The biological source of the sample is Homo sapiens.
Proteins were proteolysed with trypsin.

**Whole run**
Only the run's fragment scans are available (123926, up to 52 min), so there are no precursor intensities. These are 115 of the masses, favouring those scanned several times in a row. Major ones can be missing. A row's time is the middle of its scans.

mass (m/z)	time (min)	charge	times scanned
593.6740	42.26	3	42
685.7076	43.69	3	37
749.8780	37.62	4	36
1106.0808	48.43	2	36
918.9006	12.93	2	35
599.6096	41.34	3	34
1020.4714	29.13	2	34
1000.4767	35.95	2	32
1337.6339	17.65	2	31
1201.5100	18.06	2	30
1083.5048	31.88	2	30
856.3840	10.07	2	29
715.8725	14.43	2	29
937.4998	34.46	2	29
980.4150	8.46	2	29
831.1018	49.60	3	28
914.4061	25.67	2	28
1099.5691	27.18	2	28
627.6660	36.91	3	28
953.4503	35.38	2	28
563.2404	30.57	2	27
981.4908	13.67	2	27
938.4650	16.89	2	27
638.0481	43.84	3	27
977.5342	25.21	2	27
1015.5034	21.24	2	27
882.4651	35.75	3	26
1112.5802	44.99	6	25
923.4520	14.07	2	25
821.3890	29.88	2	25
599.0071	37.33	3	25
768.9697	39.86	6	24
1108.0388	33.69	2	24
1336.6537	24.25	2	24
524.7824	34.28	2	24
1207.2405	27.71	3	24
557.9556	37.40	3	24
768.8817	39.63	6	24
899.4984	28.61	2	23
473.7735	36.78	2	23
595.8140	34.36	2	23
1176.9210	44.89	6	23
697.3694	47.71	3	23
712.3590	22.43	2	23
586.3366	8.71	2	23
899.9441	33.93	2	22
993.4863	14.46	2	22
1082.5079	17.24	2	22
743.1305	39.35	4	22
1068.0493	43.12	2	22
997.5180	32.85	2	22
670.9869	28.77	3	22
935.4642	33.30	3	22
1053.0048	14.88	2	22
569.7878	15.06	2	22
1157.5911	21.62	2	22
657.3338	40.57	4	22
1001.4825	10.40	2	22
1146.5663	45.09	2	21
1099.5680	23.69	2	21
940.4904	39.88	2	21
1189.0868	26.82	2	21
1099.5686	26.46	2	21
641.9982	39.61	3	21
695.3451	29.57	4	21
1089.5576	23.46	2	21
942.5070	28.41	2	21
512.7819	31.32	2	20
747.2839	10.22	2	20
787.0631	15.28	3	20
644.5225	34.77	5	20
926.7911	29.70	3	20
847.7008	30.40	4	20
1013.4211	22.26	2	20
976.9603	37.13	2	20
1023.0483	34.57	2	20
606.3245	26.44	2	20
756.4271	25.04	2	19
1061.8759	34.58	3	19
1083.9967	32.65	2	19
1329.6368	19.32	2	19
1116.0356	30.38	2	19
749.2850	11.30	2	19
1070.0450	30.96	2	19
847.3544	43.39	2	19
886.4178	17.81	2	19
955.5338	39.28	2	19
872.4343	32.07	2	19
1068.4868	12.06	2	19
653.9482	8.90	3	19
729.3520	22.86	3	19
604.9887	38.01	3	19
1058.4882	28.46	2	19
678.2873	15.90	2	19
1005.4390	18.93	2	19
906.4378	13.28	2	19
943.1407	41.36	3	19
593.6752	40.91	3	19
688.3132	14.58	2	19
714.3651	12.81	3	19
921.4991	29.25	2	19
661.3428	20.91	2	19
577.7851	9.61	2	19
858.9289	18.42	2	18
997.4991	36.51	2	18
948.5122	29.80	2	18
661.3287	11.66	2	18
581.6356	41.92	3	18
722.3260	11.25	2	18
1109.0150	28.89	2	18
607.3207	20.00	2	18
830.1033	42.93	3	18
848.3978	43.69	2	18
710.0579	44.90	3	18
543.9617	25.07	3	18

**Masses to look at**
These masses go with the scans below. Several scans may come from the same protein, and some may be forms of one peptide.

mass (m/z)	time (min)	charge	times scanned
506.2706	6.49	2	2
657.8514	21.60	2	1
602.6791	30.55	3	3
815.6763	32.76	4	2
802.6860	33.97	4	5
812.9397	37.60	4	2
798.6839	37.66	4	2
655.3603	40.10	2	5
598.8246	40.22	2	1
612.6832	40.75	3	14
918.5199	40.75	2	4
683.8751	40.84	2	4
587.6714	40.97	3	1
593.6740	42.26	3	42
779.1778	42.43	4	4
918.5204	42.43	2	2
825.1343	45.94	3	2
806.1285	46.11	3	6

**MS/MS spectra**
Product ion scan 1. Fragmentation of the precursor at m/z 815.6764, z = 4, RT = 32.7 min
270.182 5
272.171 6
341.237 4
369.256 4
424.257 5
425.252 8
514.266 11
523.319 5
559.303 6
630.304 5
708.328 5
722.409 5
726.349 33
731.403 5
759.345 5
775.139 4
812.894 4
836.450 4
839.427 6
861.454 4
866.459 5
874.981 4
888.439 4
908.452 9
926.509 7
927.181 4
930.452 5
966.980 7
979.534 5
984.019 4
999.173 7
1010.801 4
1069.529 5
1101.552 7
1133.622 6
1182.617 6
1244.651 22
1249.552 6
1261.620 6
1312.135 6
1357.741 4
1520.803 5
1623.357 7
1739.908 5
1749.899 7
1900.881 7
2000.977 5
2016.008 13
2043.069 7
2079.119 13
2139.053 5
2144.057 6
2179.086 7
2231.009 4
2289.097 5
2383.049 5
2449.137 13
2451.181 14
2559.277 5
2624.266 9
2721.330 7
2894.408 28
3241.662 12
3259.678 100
Matched peaks:
- 514.27: y4+
- 726.35: y6+ +PN[Deamidated]
- 839.43: y7+ +I
- 1069.53: y9+ +ET
- 1182.62: y10+ +I
- 1739.91: y15+
- 2016.01: y17+ +LY
- 2144.06: y18+ +Q
- 866.46: b8+
- 979.53: b9+ +I
- 1244.65: b11+ +HQ
- 1357.74: b12+ +L
- 1520.80: b13+ +Y
- 861.45: y15-H2O++
- 966.98: b17-NH3++
- 3259.68: parent+
Match: M[Oxidation]PPRVPTAIHQLYLDSNKIETIPN[Deamidated]GYFK
Posterior probability: 40%
Alternative assignments: MP[Oxidation]PRVPTAIHQLYLDSNKIETIPN[Deamidated]GYFK (confidence 15%); MPP[Oxidation]RVPTAIHQLYLDSNKIETIPN[Deamidated]GYFK (confidence 15%); MPPRVP[Oxidation]TAIHQLYLDSNKIETIPN[Deamidated]GYFK (confidence 15%)

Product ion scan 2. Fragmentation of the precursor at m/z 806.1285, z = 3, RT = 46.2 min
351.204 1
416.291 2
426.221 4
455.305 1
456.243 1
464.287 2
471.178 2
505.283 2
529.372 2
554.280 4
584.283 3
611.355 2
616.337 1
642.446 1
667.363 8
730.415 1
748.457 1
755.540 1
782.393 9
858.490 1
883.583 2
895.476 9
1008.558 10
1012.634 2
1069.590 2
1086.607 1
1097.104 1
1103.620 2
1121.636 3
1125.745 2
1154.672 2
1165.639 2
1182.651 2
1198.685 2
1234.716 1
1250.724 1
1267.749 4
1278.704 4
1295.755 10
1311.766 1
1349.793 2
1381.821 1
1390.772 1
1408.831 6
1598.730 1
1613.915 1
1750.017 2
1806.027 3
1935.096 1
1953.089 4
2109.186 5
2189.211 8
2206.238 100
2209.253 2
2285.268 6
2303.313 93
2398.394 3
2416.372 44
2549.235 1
Matched peaks:
- 426.22: y3+ +HNR
- 554.28: y4+ +Q
- 667.36: y5+ +L
- 782.39: y6+ +D
- 895.48: y7+ +L
- 1008.56: y8+ +L
- 1121.64: y9+ +L
- 1234.72: y10+ +L
- 1806.03: y15+
- 1953.09: y16+ +F
- 2109.19: y18+ +GV
- 2206.24: y19+ +P
- 1103.62: y19++
- 464.29: b5+
- 611.36: b6+ +F
- 1182.65: b11+
- 1408.83: b13+ +LL
- 1750.02: b16+ +LLD
- 1935.10: y16-H2O+
- 2189.21: y19-NH3+
- 2285.27: y20-H2O+
- 1278.70: b12-NH3+
- 2416.37: parent+
- 351.20: int PPGV
Match: IPPGVFSKLENLLLLDLQHNR
Posterior probability: 99%

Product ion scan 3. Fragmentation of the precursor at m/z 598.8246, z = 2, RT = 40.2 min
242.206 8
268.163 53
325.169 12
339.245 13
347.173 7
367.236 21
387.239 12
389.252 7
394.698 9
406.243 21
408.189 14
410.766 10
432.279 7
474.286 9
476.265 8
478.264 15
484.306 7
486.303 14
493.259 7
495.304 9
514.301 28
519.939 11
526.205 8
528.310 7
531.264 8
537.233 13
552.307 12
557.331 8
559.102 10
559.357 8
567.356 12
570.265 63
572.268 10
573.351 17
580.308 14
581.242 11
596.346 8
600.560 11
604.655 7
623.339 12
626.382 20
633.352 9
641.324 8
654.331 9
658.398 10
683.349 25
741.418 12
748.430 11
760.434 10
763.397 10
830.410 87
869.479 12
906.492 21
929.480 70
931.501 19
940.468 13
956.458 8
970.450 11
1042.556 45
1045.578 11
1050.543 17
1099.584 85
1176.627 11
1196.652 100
Matched peaks:
- 570.27: y4+
- 683.35: y5+ +L
- 830.41: y6+ +F
- 929.48: y7+ +V
- 1042.56: y8+ +L
- 1099.58: y9+ +G
- 268.16: b3+ +PGL
- 367.24: b4+ +V
- 514.30: b5+ +F
- 1050.54: b9+
Match: PGLVFLYMEK
Posterior probability: 99%

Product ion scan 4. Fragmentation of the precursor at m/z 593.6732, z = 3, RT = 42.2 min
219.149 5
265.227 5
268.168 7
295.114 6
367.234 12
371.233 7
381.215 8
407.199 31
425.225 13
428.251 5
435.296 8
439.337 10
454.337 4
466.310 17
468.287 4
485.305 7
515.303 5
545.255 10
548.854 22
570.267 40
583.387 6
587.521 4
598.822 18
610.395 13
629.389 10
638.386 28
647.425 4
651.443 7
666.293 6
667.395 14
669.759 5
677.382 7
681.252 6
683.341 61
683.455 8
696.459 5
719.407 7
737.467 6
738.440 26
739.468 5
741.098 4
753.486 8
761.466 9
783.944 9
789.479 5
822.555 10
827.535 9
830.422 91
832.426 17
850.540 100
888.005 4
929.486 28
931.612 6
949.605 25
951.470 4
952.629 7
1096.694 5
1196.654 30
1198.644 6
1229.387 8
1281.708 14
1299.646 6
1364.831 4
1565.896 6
Relative to scan 3, this peptide measures about 582.36 Da heavier. Recurring here: scan 3's y4+, y5+, y6+ and y7+. Moved by the same mass: that scan's b3+ to 850.54 (b8+ here), b4+ to 949.61 (b9+ here).
Matched peaks:
- 407.20: y3+ +MEK
- 570.27: y4+ +Y
- 683.34: y5+ +L
- 830.42: y6+ +F
- 929.49: y7+ +V
- 1196.65: y10+ +PGL
- 598.82: y10++
- 719.41: y12++ +KL
- 783.94: y13++ +E
- 583.39: b5+
- 737.47: b7+ +PG
- 850.54: b8+ +L
- 949.61: b9+ +V
- 1096.69: b10+ +F
- 548.85: b10++
- 931.61: b9-H2O+
- 466.31: b9-H2O++
- 822.56: a8+
- 268.17: int LPG
- 295.11: int YM
- 367.23: int PGLV
- 371.23: int LEK
- 468.29: int EKLP
Match: VLEKLPGLVFLYMEK
Posterior probability: 99%

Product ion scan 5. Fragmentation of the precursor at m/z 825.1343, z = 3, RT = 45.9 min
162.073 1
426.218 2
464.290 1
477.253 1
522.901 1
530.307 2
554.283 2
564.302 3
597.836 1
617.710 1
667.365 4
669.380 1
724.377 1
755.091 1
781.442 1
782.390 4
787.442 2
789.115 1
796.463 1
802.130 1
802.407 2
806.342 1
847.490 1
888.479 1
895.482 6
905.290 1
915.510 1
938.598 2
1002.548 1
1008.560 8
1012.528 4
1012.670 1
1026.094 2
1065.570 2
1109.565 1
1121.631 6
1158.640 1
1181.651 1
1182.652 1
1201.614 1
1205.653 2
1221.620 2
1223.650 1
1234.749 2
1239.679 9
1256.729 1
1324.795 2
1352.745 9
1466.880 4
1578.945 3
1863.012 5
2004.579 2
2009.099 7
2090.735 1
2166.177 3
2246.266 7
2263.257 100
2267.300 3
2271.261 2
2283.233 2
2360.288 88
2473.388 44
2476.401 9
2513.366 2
Matched peaks:
- 426.22: y3+ +HNR
- 554.28: y4+ +Q
- 667.37: y5+ +L
- 782.39: y6+ +D
- 895.48: y7+ +L
- 1008.56: y8+ +L
- 1121.63: y9+ +L
- 1234.75: y10+ +L
- 1863.01: y15+
- 2166.18: y18+ +GVF
- 2263.26: y19+ +P
- 755.09: y19+++
- 2360.29: y20+ +P
- 464.29: b5+
- 1239.68: b11+
- 1352.75: b12+ +L
- 1578.95: b14+ +LL
- 787.44: y13-NH3++
- 2246.27: y19-NH3+
- 781.44: b14-NH3++
- 2473.39: parent+
Match: IPPGVFSK[Carbamidomethyl]LENLLLLDLQHNR
Posterior probability: 40%
Alternative assignments: IPPGVFSKLE[Carbamidomethyl]NLLLLDLQHNR (confidence 25%); [Carbamidomethyl]-IPPGVFSKLENLLLLDLQHNR (confidence 5%)

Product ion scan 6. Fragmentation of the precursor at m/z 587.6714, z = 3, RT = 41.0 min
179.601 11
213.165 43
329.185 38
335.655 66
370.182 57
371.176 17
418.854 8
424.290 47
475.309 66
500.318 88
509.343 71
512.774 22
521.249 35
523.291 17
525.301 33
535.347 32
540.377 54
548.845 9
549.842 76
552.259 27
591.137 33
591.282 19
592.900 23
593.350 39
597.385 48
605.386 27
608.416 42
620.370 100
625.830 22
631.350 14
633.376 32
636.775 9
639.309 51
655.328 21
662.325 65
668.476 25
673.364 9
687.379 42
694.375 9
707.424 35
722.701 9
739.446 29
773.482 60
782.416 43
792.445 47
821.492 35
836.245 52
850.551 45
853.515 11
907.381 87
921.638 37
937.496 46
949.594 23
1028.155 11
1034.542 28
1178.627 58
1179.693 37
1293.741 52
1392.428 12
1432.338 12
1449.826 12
Matched peaks:
- 552.26: y4+
- 512.77: y8++
- 1178.63: y10+ +PG
- 850.55: b8+
- 949.59: b9+ +V
- 475.31: b9++
- 548.85: b10++ +F
- 605.39: b11++ +L
- 371.18: y3-H2O+
Match: VLEKLPGLVFLYME[Dehydrated]K
Posterior probability: 25%

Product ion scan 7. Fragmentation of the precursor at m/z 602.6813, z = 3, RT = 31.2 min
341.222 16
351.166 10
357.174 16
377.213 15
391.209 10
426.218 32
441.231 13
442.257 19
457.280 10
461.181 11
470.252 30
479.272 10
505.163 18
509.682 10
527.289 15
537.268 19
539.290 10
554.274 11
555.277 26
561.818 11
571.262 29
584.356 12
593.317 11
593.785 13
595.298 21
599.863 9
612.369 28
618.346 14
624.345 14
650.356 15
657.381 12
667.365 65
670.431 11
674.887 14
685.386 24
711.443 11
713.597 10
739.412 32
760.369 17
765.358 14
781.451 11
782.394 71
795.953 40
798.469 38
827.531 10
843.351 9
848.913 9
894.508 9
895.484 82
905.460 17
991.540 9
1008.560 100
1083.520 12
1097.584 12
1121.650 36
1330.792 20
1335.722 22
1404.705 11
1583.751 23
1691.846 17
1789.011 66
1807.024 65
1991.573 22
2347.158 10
Compared with scan 2, this peptide measures about 610.34 Da lighter. The peaks in common include scan 2's y3+, y4+, y5+, y6+, y7+, y8+ and y9+.
Matched peaks:
- 426.22: y3+ +HNR
- 554.27: y4+ +Q
- 667.37: y5+ +L
- 782.39: y6+ +D
- 895.48: y7+ +L
- 1008.56: y8+ +L
- 1121.65: y9+ +L
- 674.89: y11++ +NL
- 739.41: y12++ +E
- 795.95: y13++ +L
- 685.39: b6+
- 798.47: b7+ +L
- 765.36: y6-NH3+
- 991.54: y8-NH3+
- 441.23: b4-NH3+
- 555.28: b5-NH3+
- 781.45: b7-NH3+
- 561.82: b10-NH3++
Match: SKLENLLLLDLQHNR
Posterior probability: 99%

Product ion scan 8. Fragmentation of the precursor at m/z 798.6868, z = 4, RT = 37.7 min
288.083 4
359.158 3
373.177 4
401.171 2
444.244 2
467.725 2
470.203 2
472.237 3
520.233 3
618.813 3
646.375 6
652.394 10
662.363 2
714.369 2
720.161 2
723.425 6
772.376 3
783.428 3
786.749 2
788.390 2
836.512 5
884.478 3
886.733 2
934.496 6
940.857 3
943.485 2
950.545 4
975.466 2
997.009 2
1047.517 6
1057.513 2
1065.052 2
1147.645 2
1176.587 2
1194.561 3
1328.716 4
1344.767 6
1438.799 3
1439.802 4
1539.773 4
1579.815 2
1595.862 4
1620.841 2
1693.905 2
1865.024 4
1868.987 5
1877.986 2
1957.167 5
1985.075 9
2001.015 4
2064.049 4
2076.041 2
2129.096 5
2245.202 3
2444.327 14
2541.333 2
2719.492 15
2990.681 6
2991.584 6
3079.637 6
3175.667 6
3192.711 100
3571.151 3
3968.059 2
Matched peaks:
- 652.39: y5+
- 723.43: y6+ +A
- 836.51: y7+ +L
- 950.55: y8+ +N
- 783.43: y20+++
- 1438.80: y25++
- 2991.58: y26+ +D
- 373.18: b4+
- 472.24: b5+ +V
- 2001.02: b18+
- 2129.10: b19+ +Q
- 1065.05: b19++
- 444.24: a5+
Match: LSDGVFKPDTFHGLKNLMQLNLAHNILR
Posterior probability: 90%

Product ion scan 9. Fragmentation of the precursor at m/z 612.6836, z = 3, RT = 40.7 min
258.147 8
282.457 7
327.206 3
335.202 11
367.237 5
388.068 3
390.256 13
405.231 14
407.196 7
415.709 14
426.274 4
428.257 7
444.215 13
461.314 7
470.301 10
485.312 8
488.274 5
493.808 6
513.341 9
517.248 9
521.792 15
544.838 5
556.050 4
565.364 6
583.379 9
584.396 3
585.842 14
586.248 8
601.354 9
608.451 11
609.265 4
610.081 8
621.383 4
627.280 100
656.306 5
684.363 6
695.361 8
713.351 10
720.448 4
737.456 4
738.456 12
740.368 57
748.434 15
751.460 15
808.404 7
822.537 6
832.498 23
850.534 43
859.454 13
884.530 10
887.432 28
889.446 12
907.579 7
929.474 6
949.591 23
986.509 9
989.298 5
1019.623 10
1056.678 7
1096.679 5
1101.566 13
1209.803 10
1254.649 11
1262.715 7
Matched peaks:
- 627.28: y4+
- 740.37: y5+ +L
- 887.43: y6+ +F
- 444.22: y6++
- 986.51: y7+ +V
- 470.30: b4+
- 583.38: b5+ +L
- 737.46: b7+ +PG
- 850.53: b8+ +L
- 949.59: b9+ +V
- 1096.68: b10+ +F
- 258.15: y2-H2O+
- 609.27: y4-H2O+
- 565.36: b5-H2O+
Match: VLEKLPGLVFLYM[Carbamidomethyl]EK
Posterior probability: 45%
Alternative assignments: VLEKLPGLVFLYME[Carbamidomethyl]K (confidence 10%)

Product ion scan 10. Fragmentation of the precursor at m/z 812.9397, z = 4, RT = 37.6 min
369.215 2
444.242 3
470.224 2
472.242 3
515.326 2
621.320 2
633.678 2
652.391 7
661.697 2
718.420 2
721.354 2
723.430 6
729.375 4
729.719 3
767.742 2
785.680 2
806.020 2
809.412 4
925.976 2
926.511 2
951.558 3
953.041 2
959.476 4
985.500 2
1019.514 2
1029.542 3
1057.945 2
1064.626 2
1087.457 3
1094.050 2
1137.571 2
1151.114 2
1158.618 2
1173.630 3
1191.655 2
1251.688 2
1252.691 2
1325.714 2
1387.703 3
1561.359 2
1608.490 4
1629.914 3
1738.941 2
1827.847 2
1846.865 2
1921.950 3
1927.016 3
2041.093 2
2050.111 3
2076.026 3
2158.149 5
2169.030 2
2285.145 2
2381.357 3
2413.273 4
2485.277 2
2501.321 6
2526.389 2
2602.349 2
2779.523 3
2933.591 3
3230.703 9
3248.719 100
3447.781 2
Matched peaks:
- 515.33: y4+
- 652.39: y5+ +H
- 723.43: y6+ +A
- 718.42: y12++
- 953.04: y16++
- 1251.69: y21++
- 926.51: y23+++ +FK
- 2933.59: y25+ +GV
- 472.24: b5+
- 959.48: b9+
- 1927.02: b17+
- 1029.54: b18++ +M
- 729.38: b19+++ +Q
- 2413.27: b21+ +LN
- 2485.28: y21-NH3+
Match: LSDGVFKPDTFHGLK[Carbamidomethyl]NLMQLNLAHNILR
Posterior probability: 30%
Alternative assignments: LSDGVFKPDTFH[Carbamidomethyl]GLKNLMQLNLAHNILR (confidence 5%)

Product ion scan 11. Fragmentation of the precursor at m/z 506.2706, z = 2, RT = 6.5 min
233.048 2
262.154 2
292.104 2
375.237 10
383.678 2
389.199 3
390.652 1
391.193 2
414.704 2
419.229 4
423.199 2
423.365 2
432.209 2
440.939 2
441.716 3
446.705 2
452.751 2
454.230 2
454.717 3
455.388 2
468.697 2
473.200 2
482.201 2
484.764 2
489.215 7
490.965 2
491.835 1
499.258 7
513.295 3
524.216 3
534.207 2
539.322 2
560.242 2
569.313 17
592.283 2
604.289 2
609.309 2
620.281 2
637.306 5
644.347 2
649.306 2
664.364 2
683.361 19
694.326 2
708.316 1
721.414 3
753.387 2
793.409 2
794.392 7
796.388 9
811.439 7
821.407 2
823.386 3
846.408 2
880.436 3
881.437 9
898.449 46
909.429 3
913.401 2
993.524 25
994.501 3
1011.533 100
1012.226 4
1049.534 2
Matched peaks:
- 262.15: y2+ +SR
- 375.24: y3+ +I
- 569.31: y4+ +H[Carbamidomethyl]
- 683.36: y5+ +N
- 898.45: y7+ +SQ
- 637.31: b5+
- 793.41: y6-H2O+
- 794.39: y6-NH3+
- 880.44: y7-H2O+
- 881.44: y7-NH3+
- 620.28: b5-NH3+
- 609.31: a5+
- 1011.53: parent+
Match: LSQNH[Carbamidomethyl]ISR
Posterior probability: 90%

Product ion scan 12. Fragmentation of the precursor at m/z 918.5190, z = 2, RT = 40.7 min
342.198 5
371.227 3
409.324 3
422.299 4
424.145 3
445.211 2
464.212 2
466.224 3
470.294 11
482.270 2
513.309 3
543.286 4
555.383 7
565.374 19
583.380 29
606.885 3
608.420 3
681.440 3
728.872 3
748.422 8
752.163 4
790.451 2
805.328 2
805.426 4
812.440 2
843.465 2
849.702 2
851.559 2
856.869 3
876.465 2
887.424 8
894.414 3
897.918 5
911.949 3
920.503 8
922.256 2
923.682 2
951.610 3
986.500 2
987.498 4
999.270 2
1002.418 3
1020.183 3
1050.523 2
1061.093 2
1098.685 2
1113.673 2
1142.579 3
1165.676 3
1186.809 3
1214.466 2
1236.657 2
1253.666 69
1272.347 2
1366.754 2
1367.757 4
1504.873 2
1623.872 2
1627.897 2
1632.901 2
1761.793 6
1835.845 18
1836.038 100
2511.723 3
Matched peaks:
- 464.21: y3+ +M[Carbamidomethyl]EK
- 887.42: y6+ +FLY
- 986.50: y7+ +V
- 1253.67: y10+ +PGL
- 1366.75: y11+ +L
- 1623.87: y13+ +EK
- 812.44: y13++
- 342.20: b3+ +VLE
- 470.29: b4+ +K
- 583.38: b5+ +L
- 1236.66: y10-NH3+
- 565.37: b5-H2O+
- 555.38: a5+
- 371.23: int LEK
Match: VLEKLPGLVFLYM[Carbamidomethyl]EK
Posterior probability: 30%
Alternative assignments: VLEKLPGLVFLYMEK[Carbamidomethyl] (confidence 25%); VLEKLPGLVFLYME[Carbamidomethyl]K (confidence 20%)

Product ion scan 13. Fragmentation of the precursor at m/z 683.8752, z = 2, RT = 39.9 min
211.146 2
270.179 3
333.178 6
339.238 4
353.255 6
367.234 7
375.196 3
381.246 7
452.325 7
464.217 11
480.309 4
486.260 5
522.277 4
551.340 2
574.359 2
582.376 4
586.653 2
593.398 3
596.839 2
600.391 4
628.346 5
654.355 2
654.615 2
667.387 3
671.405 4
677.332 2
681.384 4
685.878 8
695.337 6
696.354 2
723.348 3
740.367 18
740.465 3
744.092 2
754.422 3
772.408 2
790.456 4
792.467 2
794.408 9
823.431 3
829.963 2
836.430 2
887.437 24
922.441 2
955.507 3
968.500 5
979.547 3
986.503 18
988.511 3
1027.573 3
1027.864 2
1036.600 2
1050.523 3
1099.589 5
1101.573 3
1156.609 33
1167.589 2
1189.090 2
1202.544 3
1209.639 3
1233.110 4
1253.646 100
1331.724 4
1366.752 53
Matched peaks:
- 333.18: y2+ +E[Carbamidomethyl]K
- 464.22: y3+ +M
- 740.37: y5+ +LY
- 887.44: y6+ +F
- 986.50: y7+ +V
- 1099.59: y8+ +L
- 1156.61: y9+ +G
- 1253.65: y10+ +P
- 211.15: b2+ +LP
- 381.25: b4+ +GL
- 740.47: b7+ +VFL
- 723.35: y5-NH3+
- 968.50: y7-H2O+
- 353.26: a4+
- 1366.75: parent+
- 367.23: int PGLV
Match: LPGLVFLYME[Carbamidomethyl]K
Posterior probability: 60%
Alternative assignments: LPGLVFLYMEK[Carbamidomethyl] (confidence 5%)

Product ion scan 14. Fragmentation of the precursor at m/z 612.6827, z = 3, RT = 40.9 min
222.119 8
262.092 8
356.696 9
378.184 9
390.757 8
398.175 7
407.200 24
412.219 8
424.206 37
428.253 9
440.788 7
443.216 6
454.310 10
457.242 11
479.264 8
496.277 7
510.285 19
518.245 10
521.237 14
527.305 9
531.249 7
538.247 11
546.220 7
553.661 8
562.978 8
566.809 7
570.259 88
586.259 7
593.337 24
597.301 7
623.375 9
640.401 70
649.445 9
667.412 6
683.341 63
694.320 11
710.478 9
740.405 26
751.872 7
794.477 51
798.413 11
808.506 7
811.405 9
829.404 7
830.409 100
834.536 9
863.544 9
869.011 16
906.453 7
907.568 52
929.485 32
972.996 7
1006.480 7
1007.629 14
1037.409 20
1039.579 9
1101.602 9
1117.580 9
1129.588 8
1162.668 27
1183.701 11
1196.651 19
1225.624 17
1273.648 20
Relative to scan 4, the neutral mass is about 57.03 Da heavier. Recurring here: that scan's y3+, y4+, y5+, y6+, y7+ and y10+. Shifted by that mass: scan 4's b5+ to 640.40, b7+ to 794.48, b8+ to 907.57.
Matched peaks:
- 407.20: y3+ +MEK
- 570.26: y4+ +Y
- 683.34: y5+ +L
- 830.41: y6+ +F
- 929.49: y7+ +V
- 1196.65: y10+ +PGL
- 640.40: b5+
- 794.48: b7+ +PG
- 907.57: b8+ +L
- 510.29: b4-NH3+
- 623.38: b5-NH3+
Match: [Carbamidomethyl]-VLEKLPGLVFLYMEK
Posterior probability: 60%
Alternative assignments: VLEK[Carbamidomethyl]LPGLVFLYMEK (confidence 10%)

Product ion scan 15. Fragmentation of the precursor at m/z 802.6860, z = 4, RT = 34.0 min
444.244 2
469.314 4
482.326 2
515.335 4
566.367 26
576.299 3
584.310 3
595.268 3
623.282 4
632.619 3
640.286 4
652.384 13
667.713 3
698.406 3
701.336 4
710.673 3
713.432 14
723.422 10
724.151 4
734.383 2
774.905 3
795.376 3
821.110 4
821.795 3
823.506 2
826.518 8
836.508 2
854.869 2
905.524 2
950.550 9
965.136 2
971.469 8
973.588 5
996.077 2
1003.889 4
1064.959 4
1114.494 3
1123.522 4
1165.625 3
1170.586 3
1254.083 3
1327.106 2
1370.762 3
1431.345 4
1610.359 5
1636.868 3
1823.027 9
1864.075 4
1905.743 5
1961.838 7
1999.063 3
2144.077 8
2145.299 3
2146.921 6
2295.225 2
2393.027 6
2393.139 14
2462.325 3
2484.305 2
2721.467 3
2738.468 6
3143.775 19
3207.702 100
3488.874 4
Against scan 8, the neutral mass is about 16.00 Da heavier. Shared peaks include scan 8's y5+, y6+, y7+ and y8+.
Matched peaks:
- 515.34: y4+
- 652.38: y5+ +H
- 723.42: y6+ +A
- 836.51: y7+ +L
- 950.55: y8+ +N
- 1864.08: y16+
- 667.71: y17+++ +H
- 821.11: y21+++
- 701.34: b13++
- 774.91: y13-NH3++
- 3207.70: parent+
Match: LSDGVFKPDTFHGLKNLM[Oxidation]QLNLAHNILR
Posterior probability: 90%

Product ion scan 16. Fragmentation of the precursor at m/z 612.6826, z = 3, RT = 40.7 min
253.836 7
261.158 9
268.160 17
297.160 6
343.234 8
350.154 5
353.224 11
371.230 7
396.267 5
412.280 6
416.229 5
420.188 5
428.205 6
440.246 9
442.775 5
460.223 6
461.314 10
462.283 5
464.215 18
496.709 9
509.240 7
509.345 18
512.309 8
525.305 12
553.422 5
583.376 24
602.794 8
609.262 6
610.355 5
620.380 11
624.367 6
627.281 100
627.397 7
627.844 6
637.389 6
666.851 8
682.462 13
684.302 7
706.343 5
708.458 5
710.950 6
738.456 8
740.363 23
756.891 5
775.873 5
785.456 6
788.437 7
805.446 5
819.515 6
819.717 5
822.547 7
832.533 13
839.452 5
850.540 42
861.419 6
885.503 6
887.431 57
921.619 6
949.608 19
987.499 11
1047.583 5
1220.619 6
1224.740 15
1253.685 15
Matched peaks:
- 464.22: y3+ +M[Carbamidomethyl]EK
- 627.28: y4+ +Y
- 740.36: y5+ +L
- 887.43: y6+ +F
- 583.38: b5+
- 850.54: b8+ +PGL
- 949.61: b9+ +V
- 609.26: y4-H2O+
- 832.53: b8-H2O+
- 822.55: a8+
- 261.16: int FL
- 371.23: int LEK
Match: VLEKLPGLVFLYM[Carbamidomethyl]EK
Posterior probability: 20%
Alternative assignments: VLEKLPGLVFLYME[Carbamidomethyl]K (confidence 15%)

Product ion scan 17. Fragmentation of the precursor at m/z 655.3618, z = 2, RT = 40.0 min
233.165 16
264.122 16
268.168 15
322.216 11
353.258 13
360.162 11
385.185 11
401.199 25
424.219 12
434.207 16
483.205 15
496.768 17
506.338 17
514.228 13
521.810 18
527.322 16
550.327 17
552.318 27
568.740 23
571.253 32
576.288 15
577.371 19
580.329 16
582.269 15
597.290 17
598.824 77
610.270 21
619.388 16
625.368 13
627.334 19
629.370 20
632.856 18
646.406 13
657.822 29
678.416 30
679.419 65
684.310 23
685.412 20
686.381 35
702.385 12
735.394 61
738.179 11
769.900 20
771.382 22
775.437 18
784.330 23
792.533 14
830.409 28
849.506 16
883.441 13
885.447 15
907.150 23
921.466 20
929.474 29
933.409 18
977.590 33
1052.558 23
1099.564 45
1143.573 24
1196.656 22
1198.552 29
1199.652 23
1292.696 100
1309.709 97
Against scan 3, the neutral mass is about 113.07 Da heavier. The peaks in common include scan 3's y6+, y7+ and y9+.
Matched peaks:
- 830.41: y6+
- 929.47: y7+ +V
- 1099.56: y9+ +GL
- 1196.66: y10+ +P
- 598.82: y10++
- 268.17: b3+ +LPG
Match: LPGLVFLYMEK
Posterior probability: 65%
Alternative assignments: GSSTWLTAFVLK (confidence 10%)

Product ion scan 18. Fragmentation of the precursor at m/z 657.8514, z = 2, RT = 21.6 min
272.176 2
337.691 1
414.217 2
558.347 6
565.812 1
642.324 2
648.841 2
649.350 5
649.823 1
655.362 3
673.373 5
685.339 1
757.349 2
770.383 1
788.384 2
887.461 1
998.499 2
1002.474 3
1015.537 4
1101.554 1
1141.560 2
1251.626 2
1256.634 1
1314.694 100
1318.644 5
Matched peaks:
- 558.35: y4+
- 673.37: y5+ +N[Deamidated]
- 1015.54: y8+ +NLD
- 414.22: b3+ +WIN
- 642.32: b5+ +LD
- 757.35: b6+ +N[Deamidated]
- 770.38: y6-H2O+
- 998.50: y8-NH3+
- 272.18: a2+
- 648.84: parent-H2O++
- 1314.69: parent+
Match: WINLDN[Deamidated]NRIR
Posterior probability: 80%

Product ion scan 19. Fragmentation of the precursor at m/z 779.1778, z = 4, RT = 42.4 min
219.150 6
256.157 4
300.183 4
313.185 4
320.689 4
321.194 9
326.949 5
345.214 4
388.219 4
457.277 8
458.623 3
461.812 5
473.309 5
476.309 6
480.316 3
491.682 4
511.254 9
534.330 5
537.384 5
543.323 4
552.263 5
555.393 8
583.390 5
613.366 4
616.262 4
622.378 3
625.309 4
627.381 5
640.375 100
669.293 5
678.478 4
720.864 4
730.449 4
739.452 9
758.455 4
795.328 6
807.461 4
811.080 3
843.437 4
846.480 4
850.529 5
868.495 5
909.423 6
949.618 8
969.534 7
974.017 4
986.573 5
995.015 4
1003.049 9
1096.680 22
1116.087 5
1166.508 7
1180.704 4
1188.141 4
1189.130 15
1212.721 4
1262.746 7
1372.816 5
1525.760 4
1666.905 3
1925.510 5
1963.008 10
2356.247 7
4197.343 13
Relative to scan 4, this peptide measures about 1334.68 Da heavier. Shared peaks include scan 4's b5+, b8+, b9+ and b10+.
Matched peaks:
- 543.32: y5+
- 640.38: y6+ +P
- 320.69: y6++
- 739.45: y7+ +V
- 868.50: y8+ +E
- 1189.13: y20++
- 583.39: b5+
- 850.53: b8+ +PGL
- 949.62: b9+ +V
- 1096.68: b10+ +F
- 1372.82: b12+ +LY
- 1188.14: b20++
- 622.38: y6-H2O+
Match: VLEKLPGLVFLYMEKN[Deamidated]QLEEVPSALPR
Posterior probability: 65%
Alternative assignments: VLEKLPGLVFLYMEKNQ[Deamidated]LEEVPSALPR (confidence 20%)

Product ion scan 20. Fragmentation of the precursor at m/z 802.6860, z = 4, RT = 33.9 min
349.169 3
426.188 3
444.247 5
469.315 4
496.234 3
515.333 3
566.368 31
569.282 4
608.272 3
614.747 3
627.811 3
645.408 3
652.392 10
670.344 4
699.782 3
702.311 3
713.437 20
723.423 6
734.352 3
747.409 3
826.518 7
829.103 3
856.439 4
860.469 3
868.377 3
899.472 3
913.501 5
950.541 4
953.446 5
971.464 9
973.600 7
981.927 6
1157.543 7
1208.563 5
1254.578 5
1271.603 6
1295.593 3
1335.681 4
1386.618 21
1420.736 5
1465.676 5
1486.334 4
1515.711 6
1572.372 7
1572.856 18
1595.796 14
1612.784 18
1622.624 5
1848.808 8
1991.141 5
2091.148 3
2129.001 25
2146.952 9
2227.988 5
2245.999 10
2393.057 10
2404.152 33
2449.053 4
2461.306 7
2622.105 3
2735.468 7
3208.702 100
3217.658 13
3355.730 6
Same precursor as scan 15 and at about the same time. The peaks in common include that scan's y4+, y5+, y6+ and y8+.
Matched peaks:
- 515.33: y4+
- 652.39: y5+ +H
- 723.42: y6+ +A
- 950.54: y8+ +NL
- 2461.31: y21+
- 747.41: b7+
- 829.10: b22+++
Match: LSDGVFKPDTFHGLKNLM[Oxidation]QLNLAHNILR
Posterior probability: 60%

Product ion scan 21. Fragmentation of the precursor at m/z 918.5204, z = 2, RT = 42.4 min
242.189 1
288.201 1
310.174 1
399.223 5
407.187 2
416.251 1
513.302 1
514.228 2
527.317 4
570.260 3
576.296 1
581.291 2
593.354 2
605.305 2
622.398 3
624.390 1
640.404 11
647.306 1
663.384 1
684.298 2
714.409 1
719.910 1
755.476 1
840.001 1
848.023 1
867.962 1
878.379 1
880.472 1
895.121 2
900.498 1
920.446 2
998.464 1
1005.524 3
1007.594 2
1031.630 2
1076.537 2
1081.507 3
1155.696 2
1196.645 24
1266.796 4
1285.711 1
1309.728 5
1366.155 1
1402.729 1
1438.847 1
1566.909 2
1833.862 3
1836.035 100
Matched peaks:
- 570.26: y4+
- 1196.65: y10+
- 1309.73: y11+ +L
- 399.22: b3+ +[Carbamidomethyl]-VLE
- 527.32: b4+ +K
- 640.40: b5+ +L
- 1266.80: b11+
- 622.40: b5-H2O+
- 242.19: a2+
- 1836.04: parent+
Match: [Carbamidomethyl]-VLEKLPGLVFLYMEK
Posterior probability: 35%

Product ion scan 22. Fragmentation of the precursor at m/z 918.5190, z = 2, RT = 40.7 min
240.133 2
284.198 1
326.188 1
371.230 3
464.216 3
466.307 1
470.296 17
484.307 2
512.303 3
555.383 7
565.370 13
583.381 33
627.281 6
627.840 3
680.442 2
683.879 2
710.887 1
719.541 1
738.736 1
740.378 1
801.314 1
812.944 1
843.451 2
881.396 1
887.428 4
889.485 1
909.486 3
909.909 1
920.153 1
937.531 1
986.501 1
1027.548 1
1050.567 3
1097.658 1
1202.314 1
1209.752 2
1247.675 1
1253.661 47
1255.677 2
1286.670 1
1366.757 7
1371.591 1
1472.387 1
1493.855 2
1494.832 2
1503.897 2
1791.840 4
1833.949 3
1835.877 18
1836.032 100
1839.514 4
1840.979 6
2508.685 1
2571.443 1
Matched peaks:
- 464.22: y3+ +M[Carbamidomethyl]EK
- 627.28: y4+ +Y
- 740.38: y5+ +L
- 887.43: y6+ +F
- 986.50: y7+ +V
- 1253.66: y10+ +PGL
- 1366.76: y11+ +L
- 683.88: y11++
- 1494.83: y12+ +K
- 470.30: b4+
- 583.38: b5+ +L
- 680.44: b6+ +P
- 1209.75: b11+
- 565.37: b5-H2O+
- 466.31: b9-H2O++
- 555.38: a5+
- 1836.03: parent+
- 371.23: int LEK
Match: VLEKLPGLVFLYM[Carbamidomethyl]EK
Posterior probability: 40%
Alternative assignments: VLEKLPGLVFLYME[Carbamidomethyl]K (confidence 30%)

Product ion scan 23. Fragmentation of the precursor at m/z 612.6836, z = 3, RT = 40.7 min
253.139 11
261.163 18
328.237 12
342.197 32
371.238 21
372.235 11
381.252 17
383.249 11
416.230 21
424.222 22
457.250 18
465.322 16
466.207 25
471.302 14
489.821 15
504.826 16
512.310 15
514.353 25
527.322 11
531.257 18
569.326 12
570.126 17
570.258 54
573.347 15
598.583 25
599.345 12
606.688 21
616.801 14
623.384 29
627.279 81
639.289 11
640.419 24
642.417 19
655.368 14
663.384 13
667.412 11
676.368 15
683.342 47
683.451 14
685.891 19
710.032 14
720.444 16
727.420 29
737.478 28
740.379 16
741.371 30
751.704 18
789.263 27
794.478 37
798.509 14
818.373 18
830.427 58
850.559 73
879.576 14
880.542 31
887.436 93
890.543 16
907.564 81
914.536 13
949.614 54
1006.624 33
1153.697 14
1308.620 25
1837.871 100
Matched peaks:
- 570.26: y4+
- 683.34: y5+ +L
- 830.43: y6+ +F
- 655.37: y11++
- 527.32: b4+
- 794.48: b7+ +LPG
- 907.56: b8+ +L
- 1006.62: b9+ +V
- 1153.70: b10+ +F
- 623.38: b5-NH3+
- 890.54: b8-NH3+
- 606.69: parent-H2O+++
- 381.25: int LPGL
- 424.22: int FLY
Match: [Carbamidomethyl]-VLEKLPGLVFLYMEK
Posterior probability: 45%
Alternative assignments: VLEK[Carbamidomethyl]LPGLVFLYMEK (confidence 20%); VLE[Carbamidomethyl]KLPGLVFLYMEK (confidence 10%)

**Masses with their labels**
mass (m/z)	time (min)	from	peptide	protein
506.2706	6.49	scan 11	LSQNH[Carbamidomethyl]ISR	PRELP
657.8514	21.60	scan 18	WINLDN[Deamidated]NRIR (uncertain)	PRELP, if the peptide is right
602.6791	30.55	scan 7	SKLENLLLLDLQHNR	PRELP
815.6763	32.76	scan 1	M[Oxidation]PPRVPTAIHQLYLDSNKIETIPN[Deamidated]GYFK (site uncertain)	PRELP
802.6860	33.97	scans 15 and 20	LSDGVFKPDTFHGLKNLM[Oxidation]QLNLAHNILR	PRELP
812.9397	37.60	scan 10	LSDGVFKPDTFHGLK[Carbamidomethyl]NLMQLNLAHNILR (only a guess)	PRELP, if the peptide is right
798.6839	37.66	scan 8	LSDGVFKPDTFHGLKNLMQLNLAHNILR	PRELP
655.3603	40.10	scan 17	LPGLVFLYMEK (uncertain)	PRELP, if the peptide is right
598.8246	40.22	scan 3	PGLVFLYMEK	PRELP
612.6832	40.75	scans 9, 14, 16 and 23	[Carbamidomethyl]-VLEKLPGLVFLYMEK (uncertain)	PRELP, if the peptide is right
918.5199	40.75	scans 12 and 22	VLEKLPGLVFLYM[Carbamidomethyl]EK (only a guess)	PRELP, if the peptide is right
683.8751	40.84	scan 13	LPGLVFLYME[Carbamidomethyl]K (uncertain)	PRELP, if the peptide is right
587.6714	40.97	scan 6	VLEKLPGLVFLYME[Dehydrated]K (only a guess)	PRELP, if the peptide is right
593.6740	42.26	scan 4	VLEKLPGLVFLYMEK	PRELP
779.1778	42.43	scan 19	VLEKLPGLVFLYMEKN[Deamidated]QLEEVPSALPR (site uncertain)	PRELP
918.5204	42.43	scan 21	[Carbamidomethyl]-VLEKLPGLVFLYMEK (only a guess)	PRELP, if the peptide is right
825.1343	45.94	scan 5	IPPGVFSK[Carbamidomethyl]LENLLLLDLQHNR (only a guess)	PRELP, if the peptide is right
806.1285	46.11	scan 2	IPPGVFSKLENLLLLDLQHNR	PRELP

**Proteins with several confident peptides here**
- Scans 1, 2, 3, 4, 7, 8, 11, 15 and 19: 8 peptides of Prolargin (PRELP, P51888). These scans cover residues 145-171, 178-234 and 236-263 of its 382 residues. Scans 5, 6, 9, 10, 12, 13, 14, 16, 17, 18, 20, 21, 22 and 23 may belong here too.